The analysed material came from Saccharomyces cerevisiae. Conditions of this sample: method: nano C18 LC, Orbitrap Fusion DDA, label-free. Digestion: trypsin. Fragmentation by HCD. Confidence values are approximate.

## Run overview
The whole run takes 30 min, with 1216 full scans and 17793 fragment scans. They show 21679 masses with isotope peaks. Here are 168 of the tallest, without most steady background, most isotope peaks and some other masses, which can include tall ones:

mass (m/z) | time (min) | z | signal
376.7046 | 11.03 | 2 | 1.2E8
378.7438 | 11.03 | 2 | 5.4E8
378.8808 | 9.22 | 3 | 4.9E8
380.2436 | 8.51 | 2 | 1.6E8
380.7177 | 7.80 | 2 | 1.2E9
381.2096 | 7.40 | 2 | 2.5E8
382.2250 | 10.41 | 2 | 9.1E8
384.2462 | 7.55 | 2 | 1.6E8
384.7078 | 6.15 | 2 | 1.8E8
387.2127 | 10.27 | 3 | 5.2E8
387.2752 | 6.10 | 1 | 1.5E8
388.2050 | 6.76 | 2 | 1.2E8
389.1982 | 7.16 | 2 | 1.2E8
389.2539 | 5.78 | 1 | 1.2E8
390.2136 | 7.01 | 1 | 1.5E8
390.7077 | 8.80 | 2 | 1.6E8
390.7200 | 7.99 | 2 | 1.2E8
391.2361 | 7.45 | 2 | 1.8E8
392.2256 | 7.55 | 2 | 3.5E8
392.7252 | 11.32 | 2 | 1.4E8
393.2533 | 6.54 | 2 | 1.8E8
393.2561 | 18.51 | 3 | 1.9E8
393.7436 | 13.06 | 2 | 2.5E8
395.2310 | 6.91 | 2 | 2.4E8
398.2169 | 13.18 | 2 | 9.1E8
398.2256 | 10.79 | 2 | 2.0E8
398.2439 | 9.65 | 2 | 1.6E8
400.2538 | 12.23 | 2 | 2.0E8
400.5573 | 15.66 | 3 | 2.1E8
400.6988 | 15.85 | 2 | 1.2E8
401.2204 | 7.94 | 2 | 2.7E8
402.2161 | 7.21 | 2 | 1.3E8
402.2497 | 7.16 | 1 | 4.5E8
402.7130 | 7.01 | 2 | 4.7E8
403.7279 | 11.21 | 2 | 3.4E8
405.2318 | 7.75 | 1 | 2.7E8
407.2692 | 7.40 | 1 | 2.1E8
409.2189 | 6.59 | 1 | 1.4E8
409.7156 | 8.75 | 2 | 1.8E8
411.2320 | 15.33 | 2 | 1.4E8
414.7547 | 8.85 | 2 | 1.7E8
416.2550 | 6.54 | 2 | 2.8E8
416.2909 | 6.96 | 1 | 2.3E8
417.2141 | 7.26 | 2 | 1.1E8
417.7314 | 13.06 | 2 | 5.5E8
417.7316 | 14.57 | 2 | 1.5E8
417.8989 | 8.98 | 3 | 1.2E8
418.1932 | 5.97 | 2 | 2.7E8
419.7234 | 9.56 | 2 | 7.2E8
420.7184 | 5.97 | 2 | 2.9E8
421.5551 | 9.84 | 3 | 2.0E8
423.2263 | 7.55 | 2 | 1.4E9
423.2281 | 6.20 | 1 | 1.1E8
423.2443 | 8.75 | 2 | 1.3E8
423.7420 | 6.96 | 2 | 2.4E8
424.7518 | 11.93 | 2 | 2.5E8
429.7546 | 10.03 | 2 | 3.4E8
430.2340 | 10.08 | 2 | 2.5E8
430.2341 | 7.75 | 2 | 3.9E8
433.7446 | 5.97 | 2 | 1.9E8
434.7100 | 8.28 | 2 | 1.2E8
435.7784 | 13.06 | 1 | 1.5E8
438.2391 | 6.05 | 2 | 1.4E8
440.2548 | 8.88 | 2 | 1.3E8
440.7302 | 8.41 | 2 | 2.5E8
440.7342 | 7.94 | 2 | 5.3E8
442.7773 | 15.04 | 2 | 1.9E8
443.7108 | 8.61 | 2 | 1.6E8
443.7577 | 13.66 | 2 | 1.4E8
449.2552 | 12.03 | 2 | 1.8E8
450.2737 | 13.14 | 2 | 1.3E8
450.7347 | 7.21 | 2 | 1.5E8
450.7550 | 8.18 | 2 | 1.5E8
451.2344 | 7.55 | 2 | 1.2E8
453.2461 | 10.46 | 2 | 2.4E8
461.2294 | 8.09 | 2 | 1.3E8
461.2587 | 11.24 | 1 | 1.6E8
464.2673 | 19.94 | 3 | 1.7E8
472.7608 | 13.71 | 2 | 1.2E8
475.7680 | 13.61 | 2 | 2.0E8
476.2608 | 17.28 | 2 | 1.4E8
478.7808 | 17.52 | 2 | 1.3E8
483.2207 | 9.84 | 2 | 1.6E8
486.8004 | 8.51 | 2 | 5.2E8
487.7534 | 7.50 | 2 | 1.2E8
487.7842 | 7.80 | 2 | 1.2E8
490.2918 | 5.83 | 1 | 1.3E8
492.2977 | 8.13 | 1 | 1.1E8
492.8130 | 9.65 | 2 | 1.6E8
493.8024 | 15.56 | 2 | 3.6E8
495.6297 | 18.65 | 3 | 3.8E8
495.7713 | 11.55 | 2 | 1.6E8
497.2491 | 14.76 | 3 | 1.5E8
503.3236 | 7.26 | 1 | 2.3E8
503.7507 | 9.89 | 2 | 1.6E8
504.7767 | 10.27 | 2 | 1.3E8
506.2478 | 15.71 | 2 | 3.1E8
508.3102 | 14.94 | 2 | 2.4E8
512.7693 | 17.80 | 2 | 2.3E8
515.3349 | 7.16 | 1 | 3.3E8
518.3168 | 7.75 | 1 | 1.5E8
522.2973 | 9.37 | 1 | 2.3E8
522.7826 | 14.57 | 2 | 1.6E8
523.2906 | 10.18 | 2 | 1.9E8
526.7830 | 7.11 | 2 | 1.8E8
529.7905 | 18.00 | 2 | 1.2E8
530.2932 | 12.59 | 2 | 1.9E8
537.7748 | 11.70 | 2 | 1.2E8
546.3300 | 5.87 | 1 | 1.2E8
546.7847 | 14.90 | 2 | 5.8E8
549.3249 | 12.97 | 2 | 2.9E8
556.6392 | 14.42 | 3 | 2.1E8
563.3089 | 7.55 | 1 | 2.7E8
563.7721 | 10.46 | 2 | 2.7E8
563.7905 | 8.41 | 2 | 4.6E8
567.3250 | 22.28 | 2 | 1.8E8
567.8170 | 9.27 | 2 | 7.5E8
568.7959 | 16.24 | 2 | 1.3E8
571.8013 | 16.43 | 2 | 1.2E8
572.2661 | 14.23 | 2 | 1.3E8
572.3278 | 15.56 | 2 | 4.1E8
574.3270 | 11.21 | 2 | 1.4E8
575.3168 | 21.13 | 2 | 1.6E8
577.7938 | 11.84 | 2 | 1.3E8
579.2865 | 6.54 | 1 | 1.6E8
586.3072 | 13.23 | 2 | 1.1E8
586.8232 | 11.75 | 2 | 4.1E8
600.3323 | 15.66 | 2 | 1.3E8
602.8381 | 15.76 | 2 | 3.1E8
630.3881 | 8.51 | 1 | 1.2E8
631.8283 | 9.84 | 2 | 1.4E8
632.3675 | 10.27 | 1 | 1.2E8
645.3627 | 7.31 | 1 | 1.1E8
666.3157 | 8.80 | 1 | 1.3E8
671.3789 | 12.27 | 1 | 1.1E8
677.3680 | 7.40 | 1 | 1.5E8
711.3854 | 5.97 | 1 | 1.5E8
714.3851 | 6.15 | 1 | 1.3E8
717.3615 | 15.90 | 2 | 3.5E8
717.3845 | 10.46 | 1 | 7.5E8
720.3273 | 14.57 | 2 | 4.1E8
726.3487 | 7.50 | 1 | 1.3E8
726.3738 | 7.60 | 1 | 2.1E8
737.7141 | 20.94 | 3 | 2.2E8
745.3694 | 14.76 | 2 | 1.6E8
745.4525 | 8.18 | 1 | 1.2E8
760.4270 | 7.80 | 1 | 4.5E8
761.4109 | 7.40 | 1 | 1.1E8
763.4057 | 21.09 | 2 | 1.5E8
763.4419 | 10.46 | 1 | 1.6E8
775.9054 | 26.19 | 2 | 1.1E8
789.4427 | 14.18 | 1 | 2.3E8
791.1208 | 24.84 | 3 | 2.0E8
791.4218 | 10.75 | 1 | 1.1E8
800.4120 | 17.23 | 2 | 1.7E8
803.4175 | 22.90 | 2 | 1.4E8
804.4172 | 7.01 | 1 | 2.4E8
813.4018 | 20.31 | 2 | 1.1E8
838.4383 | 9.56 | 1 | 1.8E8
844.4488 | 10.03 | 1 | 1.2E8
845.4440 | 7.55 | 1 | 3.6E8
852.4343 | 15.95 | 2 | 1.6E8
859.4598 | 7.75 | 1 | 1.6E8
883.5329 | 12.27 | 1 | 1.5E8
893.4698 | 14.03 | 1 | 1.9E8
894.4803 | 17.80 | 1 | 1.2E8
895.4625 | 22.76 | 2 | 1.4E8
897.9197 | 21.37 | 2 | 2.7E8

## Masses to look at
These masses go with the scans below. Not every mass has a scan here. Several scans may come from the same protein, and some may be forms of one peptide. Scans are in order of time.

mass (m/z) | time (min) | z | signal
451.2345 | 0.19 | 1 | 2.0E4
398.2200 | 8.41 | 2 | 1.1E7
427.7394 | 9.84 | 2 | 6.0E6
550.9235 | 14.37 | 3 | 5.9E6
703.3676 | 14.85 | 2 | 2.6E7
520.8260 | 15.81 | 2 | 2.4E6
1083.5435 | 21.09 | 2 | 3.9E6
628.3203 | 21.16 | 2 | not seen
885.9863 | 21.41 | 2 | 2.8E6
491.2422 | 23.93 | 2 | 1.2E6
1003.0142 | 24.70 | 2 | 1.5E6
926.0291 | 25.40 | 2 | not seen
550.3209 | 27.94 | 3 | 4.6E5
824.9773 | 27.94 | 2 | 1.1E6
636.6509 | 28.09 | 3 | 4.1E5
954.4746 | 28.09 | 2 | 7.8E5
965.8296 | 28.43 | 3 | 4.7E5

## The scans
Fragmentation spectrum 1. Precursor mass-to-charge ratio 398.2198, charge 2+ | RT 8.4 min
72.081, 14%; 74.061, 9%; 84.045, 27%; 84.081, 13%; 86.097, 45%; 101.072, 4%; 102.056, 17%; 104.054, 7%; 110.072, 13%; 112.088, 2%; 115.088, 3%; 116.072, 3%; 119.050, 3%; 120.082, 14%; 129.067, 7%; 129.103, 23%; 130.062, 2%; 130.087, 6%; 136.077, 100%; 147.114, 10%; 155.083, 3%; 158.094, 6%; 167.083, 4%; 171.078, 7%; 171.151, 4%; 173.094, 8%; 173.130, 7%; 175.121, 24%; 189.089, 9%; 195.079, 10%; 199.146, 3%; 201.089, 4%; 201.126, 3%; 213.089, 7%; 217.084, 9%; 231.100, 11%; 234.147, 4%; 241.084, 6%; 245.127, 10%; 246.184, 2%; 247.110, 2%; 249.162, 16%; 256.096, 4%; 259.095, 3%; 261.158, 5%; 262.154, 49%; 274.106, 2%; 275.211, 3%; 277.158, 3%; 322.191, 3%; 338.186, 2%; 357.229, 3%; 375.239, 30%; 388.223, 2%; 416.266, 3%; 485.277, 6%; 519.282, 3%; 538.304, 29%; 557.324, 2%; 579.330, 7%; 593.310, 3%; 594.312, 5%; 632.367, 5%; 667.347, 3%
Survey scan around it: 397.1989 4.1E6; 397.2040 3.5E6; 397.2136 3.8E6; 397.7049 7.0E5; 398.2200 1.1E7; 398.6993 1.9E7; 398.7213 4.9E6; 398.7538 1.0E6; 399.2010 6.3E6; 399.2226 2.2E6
Potential peptides:
1) YIDSAVK | high, 95%
Peak annotations:
mz,ion
136.077,immonium Y
86.097,immonium L/I
129.103,y1-H2O
249.162,a2
72.081,immonium V
84.081,immonium K-NH3
147.114,y1
130.087,y1-NH3
632.367,y6
256.096,internal DSA-H2O
519.282,y5
277.158,b2
274.106,internal DSA
246.184,y2

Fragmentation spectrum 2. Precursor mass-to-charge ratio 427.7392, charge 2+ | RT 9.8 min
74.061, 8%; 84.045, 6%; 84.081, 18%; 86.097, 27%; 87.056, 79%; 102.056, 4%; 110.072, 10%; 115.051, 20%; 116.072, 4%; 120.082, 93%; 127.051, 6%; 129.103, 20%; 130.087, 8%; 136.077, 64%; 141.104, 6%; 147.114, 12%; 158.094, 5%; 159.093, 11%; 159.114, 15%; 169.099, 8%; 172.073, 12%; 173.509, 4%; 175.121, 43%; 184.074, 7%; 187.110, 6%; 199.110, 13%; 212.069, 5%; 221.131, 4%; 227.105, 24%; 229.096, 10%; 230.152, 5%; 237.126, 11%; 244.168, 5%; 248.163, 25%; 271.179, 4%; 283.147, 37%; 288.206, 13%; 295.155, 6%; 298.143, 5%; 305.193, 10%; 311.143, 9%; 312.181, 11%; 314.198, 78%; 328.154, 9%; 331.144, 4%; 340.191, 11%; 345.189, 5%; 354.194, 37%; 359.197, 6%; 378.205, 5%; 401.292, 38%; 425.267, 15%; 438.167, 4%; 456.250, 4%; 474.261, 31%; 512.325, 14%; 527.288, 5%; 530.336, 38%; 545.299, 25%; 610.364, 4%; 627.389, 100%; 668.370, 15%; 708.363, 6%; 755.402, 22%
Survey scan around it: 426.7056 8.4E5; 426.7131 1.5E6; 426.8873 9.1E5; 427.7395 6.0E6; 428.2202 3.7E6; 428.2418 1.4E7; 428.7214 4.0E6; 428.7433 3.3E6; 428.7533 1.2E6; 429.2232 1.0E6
Potential peptides:
1) VSGWIHR | very high, 98%
Peak annotations:
mz,ion
175.121,y1
86.097,immonium L/I
755.402,y6
425.267,y3
159.114,a2
668.370,y5
159.093,immonium W
312.181,y2
110.072,immonium H
169.099,b2-H2O
187.110,b2
295.155,y2-NH3
378.205,y6^2
158.094,y1-NH3

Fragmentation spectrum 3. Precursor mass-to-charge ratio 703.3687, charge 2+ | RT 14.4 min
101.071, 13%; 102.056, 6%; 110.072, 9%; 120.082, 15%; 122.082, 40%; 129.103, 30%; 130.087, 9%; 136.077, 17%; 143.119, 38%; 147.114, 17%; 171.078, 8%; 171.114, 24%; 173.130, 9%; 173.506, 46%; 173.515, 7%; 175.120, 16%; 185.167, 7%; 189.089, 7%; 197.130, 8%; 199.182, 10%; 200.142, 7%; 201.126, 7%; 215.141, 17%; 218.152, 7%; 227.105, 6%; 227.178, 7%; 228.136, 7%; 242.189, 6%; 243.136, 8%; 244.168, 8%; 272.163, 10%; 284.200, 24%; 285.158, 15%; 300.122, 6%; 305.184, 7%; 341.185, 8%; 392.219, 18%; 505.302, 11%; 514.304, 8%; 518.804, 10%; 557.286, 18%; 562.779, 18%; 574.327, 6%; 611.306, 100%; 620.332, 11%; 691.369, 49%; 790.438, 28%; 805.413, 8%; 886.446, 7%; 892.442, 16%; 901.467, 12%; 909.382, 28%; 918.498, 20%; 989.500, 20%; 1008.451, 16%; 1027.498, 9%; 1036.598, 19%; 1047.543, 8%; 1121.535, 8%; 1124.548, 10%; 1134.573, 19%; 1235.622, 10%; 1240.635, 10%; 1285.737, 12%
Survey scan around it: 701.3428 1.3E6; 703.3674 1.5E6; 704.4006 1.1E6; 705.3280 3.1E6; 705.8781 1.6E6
Potential peptides:
1) GITSEQVADISSAK | very high, 99%
Peak annotations:
mz,ion
691.369,y7
143.119,a2
129.103,y1-H2O
790.438,y8
171.114,b2
918.498,y9
1134.573,y11
392.219,y4
147.114,y1
101.071,immonium Q
901.467,y9-NH3
505.302,y5
620.332,y6
272.163,b3
1235.622,y12
130.087,y1-NH3
1047.543,y10
341.185,b4-H2O
244.168,a3
305.184,y3
201.126,y2-NH3
218.152,y2
200.142,y2-H2O
102.056,immonium E

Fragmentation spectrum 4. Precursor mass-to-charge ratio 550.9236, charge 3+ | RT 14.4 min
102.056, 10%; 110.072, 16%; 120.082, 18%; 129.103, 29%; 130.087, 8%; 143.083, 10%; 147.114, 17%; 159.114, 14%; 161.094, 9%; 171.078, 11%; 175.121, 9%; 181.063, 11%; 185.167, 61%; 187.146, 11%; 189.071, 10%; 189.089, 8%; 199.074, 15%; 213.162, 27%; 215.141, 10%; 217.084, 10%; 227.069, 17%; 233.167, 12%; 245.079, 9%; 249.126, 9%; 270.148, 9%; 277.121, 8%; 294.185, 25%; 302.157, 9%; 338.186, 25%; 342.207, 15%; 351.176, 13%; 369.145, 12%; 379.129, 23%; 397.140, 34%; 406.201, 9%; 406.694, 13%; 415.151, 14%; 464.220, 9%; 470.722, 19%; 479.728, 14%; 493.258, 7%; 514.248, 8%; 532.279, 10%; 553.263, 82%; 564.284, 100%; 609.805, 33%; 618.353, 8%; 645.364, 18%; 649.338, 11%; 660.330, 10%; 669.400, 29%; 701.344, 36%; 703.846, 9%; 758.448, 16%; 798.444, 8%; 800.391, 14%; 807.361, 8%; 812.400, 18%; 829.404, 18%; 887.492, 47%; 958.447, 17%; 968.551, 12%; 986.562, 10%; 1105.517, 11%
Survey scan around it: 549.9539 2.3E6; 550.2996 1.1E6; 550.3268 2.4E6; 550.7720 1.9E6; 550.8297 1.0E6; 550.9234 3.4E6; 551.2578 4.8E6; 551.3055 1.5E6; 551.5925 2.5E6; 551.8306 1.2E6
Potential peptides:
1) EDSTLFEQHPEYR | very high, 99%
Peak annotations:
mz,ion
564.284,y4
553.263,y8^2
701.344,y5
609.805,y9^2
338.186,y2
470.722,y7-H2O^2
829.404,y6
120.082,immonium F
227.069,b2-H2O
958.447,y7
110.072,immonium H
415.151,b4-H2O
479.728,y7^2
351.176,y5^2
406.694,y6-NH3^2
171.078,internal ST-H2O
187.146,internal TL-CO
1105.517,y8
102.056,a1
215.141,internal TL
660.330,y10^2
217.084,a2
245.079,b2
161.094,internal ST-CO
703.846,y11^2
175.121,y1
249.126,internal FE-CO
406.201,y6-H2O^2
189.089,internal ST
277.121,internal FE

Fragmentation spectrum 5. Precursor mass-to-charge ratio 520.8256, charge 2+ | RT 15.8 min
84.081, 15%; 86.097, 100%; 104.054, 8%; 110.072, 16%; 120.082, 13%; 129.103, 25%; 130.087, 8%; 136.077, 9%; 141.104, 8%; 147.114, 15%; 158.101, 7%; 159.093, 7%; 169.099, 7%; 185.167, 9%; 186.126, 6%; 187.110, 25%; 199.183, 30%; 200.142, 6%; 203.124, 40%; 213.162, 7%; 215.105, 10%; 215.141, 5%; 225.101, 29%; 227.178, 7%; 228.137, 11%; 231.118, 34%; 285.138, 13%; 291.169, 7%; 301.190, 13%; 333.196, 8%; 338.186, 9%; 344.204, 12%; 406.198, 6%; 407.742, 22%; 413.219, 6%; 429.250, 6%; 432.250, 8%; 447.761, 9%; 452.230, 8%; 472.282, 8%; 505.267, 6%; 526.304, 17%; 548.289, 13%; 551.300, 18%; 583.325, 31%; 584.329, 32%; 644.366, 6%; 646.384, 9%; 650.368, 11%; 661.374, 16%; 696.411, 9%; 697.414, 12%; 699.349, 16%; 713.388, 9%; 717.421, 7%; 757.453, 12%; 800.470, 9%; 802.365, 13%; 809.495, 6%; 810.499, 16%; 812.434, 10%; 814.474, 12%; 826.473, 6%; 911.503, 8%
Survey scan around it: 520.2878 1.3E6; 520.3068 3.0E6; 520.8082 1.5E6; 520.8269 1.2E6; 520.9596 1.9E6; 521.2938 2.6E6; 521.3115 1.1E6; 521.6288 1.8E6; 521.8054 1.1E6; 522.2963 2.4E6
Potential peptides:
1) IIPATIN[Deamidated]GLK | moderate, 75%
Peak annotations:
mz,ion
86.097,immonium L/I
199.183,a2
129.103,y1-H2O
407.742,y8^2
84.081,immonium K-NH3
147.114,y1
814.474,y8
646.384,y6
130.087,y1-NH3
432.250,y4
227.178,b2
717.421,y7

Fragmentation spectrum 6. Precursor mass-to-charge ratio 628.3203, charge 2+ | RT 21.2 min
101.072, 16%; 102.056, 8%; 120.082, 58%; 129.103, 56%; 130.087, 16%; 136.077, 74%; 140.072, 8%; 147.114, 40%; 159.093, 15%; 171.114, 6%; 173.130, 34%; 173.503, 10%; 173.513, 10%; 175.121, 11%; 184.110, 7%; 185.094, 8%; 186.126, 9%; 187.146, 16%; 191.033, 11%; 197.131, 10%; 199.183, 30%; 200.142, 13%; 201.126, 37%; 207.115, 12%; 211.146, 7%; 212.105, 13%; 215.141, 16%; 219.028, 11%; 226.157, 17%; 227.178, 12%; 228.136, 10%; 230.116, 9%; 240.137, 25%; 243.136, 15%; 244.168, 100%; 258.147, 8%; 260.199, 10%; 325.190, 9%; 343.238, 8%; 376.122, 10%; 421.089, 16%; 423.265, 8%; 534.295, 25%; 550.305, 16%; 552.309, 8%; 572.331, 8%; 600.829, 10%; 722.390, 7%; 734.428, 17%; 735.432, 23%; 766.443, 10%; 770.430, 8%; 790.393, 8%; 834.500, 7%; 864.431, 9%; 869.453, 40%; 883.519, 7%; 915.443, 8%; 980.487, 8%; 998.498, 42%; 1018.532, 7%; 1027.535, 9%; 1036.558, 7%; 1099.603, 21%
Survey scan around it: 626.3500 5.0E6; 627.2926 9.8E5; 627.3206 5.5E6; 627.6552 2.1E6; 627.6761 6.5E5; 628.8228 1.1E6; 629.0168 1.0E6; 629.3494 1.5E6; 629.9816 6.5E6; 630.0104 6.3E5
Potential peptides:
1) GSIECTIEYLK | very high, 99%
Peak annotations:
mz,ion
136.077,immonium Y
129.103,y1-H2O
998.498,y8
869.453,y7
147.114,y1
240.137,b3-H2O
534.295,y4-H2O
130.087,y1-NH3
766.443,y6
260.199,y2
552.309,y4
423.265,y3
258.147,b3
102.056,immonium E
980.487,y8-H2O

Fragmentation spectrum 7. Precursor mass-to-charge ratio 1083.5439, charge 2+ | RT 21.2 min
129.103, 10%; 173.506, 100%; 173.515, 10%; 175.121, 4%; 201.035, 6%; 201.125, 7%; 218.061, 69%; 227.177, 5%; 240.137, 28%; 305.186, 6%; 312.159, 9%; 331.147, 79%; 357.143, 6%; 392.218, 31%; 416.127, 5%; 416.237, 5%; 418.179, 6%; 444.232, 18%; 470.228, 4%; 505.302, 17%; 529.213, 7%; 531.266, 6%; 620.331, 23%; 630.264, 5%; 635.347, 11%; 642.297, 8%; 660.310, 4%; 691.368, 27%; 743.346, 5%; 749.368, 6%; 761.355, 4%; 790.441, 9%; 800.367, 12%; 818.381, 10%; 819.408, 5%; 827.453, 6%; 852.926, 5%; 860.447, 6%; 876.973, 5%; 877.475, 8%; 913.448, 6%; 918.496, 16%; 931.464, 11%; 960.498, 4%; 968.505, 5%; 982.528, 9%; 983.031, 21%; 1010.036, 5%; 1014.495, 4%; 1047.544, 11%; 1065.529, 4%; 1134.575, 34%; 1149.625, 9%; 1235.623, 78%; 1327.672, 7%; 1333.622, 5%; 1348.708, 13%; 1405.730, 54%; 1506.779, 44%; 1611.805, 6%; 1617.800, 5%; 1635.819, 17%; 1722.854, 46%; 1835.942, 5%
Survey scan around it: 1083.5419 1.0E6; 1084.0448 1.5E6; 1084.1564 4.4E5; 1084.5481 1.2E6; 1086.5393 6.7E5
Against scan 3, the neutral mass is about 760.35 Da heavier. The peaks in common include scan 3's y5, y6, y7, y8, y9, y10, y11 and y12. Shifted by that mass: that scan's b2 to 931.464 (b9 here).
Potential peptides:
1) GC[Carbamidomethyl]IISETGITSEQVADISSAK | very high, 99%
Peak annotations:
mz,ion
331.147,b3
1235.623,y12
218.061,b2
1405.730,y14
1722.854,y17
1506.779,y15
1134.575,y11
392.218,y4
691.368,y7
620.331,y6
444.232,b4
505.302,y5
1635.819,y16
918.496,y9
1348.708,y13
800.367,b8-H2O
931.464,b9
1047.544,y10
129.103,y1-H2O
818.381,b8
790.441,y8
642.297,b6-H2O
201.125,y2-NH3
531.266,b5
305.186,y3
913.448,b9-H2O
1617.800,y16-H2O
1835.942,y18
743.346,b7-H2O
416.237,a4
227.177,internal II
852.926,y17-H2O^2
1014.495,b10-H2O
660.310,b6
761.355,b7

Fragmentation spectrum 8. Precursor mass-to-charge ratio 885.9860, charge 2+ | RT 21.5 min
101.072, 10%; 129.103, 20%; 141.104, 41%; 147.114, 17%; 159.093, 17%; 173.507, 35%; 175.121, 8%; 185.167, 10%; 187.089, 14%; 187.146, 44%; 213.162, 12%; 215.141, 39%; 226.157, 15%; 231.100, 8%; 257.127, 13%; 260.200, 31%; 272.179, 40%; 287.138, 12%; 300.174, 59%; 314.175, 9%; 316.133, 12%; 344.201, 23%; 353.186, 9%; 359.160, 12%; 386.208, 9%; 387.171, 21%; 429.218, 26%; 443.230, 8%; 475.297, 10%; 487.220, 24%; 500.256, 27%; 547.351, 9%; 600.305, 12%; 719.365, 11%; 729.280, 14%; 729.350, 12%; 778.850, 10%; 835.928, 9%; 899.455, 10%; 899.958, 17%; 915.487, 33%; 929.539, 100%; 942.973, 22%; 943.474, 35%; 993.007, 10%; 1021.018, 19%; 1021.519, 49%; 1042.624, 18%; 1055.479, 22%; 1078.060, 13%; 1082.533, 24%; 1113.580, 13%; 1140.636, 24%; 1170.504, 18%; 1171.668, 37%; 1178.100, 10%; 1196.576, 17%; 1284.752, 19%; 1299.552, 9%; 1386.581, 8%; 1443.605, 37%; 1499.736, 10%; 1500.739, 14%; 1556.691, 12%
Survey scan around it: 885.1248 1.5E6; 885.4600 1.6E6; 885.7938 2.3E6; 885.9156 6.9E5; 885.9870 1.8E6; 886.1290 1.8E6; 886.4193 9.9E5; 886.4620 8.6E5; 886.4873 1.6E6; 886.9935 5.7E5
Potential peptides:
1) TEQQIEIPEGVTVSIK | very high, 99%
Peak annotations:
mz,ion
929.539,y9
1171.668,y11
260.200,y2
487.220,b4
129.103,y1-H2O
1284.752,y12
1042.624,y10
147.114,y1
359.160,b3
600.305,b5
729.350,b6
101.072,immonium Q
547.351,y5
231.100,b2

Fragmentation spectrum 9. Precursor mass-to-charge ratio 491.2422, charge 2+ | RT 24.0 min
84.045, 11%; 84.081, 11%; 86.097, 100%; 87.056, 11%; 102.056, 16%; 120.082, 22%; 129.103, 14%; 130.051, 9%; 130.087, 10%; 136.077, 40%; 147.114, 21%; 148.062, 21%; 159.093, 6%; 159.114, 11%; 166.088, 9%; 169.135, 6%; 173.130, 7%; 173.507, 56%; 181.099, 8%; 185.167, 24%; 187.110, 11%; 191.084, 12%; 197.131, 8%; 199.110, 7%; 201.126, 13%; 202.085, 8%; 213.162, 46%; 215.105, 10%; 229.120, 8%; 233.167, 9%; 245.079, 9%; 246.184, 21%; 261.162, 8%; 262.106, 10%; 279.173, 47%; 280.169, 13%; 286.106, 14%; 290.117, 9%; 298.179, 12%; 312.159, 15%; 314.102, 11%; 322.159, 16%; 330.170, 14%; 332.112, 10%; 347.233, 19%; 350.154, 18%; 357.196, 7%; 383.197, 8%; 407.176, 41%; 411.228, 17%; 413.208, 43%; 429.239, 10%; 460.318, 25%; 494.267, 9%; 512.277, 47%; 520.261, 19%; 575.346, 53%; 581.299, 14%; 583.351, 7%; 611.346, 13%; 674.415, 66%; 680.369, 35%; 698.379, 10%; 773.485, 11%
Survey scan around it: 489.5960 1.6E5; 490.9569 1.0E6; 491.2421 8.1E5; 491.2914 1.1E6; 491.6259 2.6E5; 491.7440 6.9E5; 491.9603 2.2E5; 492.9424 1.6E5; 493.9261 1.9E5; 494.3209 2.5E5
Potential peptides:
1) YWGILSNE | very high, 99%
Peak annotations:
mz,ion
86.097,immonium L/I
407.176,b3
136.077,immonium Y
148.062,y1
520.261,b4
350.154,b2
322.159,a2
102.056,immonium E
87.056,immonium N
84.045,immonium E-H2O
262.106,y2
332.112,y3-NH3
245.079,y2-NH3
130.051,y1-H2O
357.196,internal WGI
159.093,immonium W

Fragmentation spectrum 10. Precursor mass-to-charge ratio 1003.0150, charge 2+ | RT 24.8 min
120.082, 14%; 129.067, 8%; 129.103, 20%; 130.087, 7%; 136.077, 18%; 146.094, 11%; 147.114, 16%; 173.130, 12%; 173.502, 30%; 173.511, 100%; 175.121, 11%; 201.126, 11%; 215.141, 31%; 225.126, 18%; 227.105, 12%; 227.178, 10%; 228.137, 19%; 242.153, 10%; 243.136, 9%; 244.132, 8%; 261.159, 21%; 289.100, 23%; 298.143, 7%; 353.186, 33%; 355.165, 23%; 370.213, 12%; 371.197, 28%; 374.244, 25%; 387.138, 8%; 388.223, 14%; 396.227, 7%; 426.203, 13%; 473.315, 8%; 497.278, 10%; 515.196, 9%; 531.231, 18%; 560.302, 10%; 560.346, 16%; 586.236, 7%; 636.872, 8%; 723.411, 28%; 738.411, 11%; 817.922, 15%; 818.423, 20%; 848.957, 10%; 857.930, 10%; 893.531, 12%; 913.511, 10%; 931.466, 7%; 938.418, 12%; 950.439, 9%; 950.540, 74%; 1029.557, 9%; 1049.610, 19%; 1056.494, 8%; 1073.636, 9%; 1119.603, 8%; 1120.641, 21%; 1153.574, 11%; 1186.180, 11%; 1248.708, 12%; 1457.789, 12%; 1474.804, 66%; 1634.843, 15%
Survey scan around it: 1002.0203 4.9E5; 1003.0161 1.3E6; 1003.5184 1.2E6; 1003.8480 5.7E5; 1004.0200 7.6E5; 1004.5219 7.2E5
Potential peptides: none found

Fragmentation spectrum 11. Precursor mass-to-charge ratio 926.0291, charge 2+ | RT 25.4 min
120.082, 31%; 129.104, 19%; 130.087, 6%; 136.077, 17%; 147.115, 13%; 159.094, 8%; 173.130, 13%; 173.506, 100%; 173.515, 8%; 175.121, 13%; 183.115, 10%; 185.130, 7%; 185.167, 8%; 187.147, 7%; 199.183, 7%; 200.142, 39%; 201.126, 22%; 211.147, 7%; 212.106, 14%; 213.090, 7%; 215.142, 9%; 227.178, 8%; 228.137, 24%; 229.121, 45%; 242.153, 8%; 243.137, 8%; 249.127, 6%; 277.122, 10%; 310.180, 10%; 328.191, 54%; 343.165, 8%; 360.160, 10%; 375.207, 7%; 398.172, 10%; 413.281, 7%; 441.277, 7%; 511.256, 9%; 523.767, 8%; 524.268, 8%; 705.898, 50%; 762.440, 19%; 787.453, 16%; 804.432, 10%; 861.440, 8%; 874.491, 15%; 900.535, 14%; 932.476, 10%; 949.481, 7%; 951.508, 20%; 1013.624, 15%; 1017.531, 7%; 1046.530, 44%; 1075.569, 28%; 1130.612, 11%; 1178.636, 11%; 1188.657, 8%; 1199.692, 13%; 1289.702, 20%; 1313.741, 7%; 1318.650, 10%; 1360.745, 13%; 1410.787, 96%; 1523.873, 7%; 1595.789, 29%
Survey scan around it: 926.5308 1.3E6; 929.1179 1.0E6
Potential peptides:
1) EVVLPNGEIISNINALR | very high, 99%
Peak annotations:
mz,ion
1410.787,y13
328.191,b3
705.898,y13^2
229.121,b2
201.126,a2
762.440,y14^2
787.453,y7
1013.624,y9
900.535,y8
175.121,y1
1199.692,y11
398.172,internal PNGE
310.180,b3-H2O
511.256,internal PNGEI
1523.873,y14
441.277,b4
1313.741,y12
413.281,a4

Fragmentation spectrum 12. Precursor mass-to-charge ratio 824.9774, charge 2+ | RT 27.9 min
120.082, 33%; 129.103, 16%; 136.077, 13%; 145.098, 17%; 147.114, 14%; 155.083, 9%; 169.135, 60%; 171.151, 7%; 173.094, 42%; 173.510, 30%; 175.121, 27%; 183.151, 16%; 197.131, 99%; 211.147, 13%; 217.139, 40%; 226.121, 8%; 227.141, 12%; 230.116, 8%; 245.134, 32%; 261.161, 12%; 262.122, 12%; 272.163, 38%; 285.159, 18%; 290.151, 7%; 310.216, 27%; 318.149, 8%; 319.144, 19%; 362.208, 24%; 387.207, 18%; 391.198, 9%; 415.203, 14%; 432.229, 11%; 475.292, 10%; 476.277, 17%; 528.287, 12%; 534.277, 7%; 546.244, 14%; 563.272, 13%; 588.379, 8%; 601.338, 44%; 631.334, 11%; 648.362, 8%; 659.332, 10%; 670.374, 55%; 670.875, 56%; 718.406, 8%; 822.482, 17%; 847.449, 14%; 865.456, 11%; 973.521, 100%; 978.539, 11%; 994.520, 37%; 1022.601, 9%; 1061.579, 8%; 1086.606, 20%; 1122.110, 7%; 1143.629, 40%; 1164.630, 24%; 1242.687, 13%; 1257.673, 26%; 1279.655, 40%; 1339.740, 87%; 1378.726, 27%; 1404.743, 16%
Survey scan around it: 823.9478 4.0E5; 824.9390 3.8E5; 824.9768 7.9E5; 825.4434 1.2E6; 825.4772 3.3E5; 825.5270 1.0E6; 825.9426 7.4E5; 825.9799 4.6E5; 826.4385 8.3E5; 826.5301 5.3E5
Potential peptides:
1) VPIPGYSISFLITNK | very high, 99%
Peak annotations:
mz,ion
197.131,b2
1339.740,y12
169.135,a2
670.875,y12^2 M+1
670.374,y12^2
120.082,immonium F
310.216,b3
362.208,y3
822.482,y7
129.103,y1-H2O
147.114,y1
136.077,immonium Y
1242.687,y11
528.287,internal PIPGY
261.161,y2
475.292,y4
1022.601,y9
718.406,y13-NH3^2
318.149,internal PGY
1061.579,b10
588.379,y5

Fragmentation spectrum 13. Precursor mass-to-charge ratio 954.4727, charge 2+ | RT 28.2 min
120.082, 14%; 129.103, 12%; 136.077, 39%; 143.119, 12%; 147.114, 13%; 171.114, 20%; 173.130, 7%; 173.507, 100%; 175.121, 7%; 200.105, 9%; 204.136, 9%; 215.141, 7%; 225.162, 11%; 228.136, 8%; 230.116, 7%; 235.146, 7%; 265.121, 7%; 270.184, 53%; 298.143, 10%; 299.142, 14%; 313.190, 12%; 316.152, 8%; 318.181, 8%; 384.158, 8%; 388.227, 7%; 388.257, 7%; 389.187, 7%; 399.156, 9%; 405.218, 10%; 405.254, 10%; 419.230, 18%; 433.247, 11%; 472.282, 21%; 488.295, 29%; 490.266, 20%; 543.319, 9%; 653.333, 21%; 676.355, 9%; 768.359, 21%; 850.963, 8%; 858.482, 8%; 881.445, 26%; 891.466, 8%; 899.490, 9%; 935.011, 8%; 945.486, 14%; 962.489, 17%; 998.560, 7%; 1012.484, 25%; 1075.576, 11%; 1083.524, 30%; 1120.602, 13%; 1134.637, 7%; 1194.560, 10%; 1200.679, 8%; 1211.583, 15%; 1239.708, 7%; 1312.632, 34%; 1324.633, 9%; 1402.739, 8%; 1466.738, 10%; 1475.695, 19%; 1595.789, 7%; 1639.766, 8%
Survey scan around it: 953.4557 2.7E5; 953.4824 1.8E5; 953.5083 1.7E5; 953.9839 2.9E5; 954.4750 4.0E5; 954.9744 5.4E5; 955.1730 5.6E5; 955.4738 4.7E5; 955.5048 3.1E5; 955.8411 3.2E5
Potential peptides:
1) GLVYYTQAMIDYATNGK | very high, 99%
Peak annotations:
mz,ion
270.184,b3
136.077,immonium Y
1312.632,y12
1083.524,y10
881.445,y8
1012.484,y9
768.359,y7
653.333,y6
490.266,y5
171.114,b2
1475.695,y13
419.230,y4
1211.583,y11
147.114,y1
129.103,y1-H2O
143.119,a2
433.247,b4
1194.560,y11-NH3
405.254,a4
204.136,y2
200.105,internal QA
318.181,y3
265.121,internal YT
230.116,internal TQ

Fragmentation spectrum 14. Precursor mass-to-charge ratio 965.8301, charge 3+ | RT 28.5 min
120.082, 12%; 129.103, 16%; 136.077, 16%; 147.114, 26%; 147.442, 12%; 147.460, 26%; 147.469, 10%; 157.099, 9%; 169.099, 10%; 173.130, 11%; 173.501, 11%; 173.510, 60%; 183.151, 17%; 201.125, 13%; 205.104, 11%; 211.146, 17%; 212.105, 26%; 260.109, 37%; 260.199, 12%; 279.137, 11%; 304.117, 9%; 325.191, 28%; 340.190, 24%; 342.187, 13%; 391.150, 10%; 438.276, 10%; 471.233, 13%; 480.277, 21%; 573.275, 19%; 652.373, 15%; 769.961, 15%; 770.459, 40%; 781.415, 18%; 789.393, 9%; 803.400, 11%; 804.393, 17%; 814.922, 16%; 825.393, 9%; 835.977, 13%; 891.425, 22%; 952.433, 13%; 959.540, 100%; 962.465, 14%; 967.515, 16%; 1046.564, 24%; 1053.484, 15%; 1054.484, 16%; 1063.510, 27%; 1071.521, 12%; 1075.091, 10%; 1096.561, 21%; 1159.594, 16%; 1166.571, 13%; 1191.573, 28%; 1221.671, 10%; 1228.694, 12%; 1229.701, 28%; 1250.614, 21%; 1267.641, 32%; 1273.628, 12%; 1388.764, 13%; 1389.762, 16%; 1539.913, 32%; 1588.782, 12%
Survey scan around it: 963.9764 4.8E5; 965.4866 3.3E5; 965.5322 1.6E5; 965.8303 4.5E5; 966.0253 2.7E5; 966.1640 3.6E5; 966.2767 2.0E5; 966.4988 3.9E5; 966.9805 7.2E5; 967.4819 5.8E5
Potential peptides:
1) ELDGNKWPDLVPNLIQTASGEDVQTR | low, 60%
Peak annotations:
mz,ion
1267.641,b11
1191.573,y11
1063.510,y10
891.425,y8
1250.614,b11-NH3
804.393,y7
814.922,y15^2
967.515,b17^2
962.465,y9
825.393,b7-H2O

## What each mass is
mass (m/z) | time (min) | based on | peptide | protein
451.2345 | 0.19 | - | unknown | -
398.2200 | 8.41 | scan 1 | YIDSAVK | SHM1
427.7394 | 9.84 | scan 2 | VSGWIHR | DED81
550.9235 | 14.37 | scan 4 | EDSTLFEQHPEYR | GDH1
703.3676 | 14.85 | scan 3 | GITSEQVADISSAK | GDH1
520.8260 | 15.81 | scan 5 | IIPATIN[Deamidated]GLK (uncertain) | KAP123, if the peptide is right
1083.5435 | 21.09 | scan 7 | GC[Carbamidomethyl]IISETGITSEQVADISSAK | GDH1
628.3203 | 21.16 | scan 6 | GSIECTIEYLK | DLD3
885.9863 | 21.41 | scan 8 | TEQQIEIPEGVTVSIK | RPL9B
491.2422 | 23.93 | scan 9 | YWGILSNE | SCW4
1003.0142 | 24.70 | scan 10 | unknown | -
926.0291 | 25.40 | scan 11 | EVVLPNGEIISNINALR | DLD3
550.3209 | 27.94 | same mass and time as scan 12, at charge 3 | VPIPGYSISFLITNK | ARC19
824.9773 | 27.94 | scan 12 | VPIPGYSISFLITNK | ARC19
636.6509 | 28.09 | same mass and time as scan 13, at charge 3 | GLVYYTQAMIDYATNGK | GDH1 (or a close relative)
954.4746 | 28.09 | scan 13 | GLVYYTQAMIDYATNGK | GDH1 (or a close relative)
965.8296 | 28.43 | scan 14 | ELDGNKWPDLVPNLIQTASGEDVQTR (uncertain) | KAP123, if the peptide is right

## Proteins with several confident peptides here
- Scans 3, 4, 7 and 13: 4 peptides of NADP-specific glutamate dehydrogenase 1 (GDH1, P07262). These scans cover residues 18-30, 196-212 and 251-271 of its 454 residues. 1 of the peptides could also come from a close relative.
- Scans 6 and 11: 2 peptides of D-2-hydroxyglutarate--pyruvate transhydrogenase DLD3 (DLD3, P39976). These scans cover residues 195-211 and 284-294 of its 496 residues.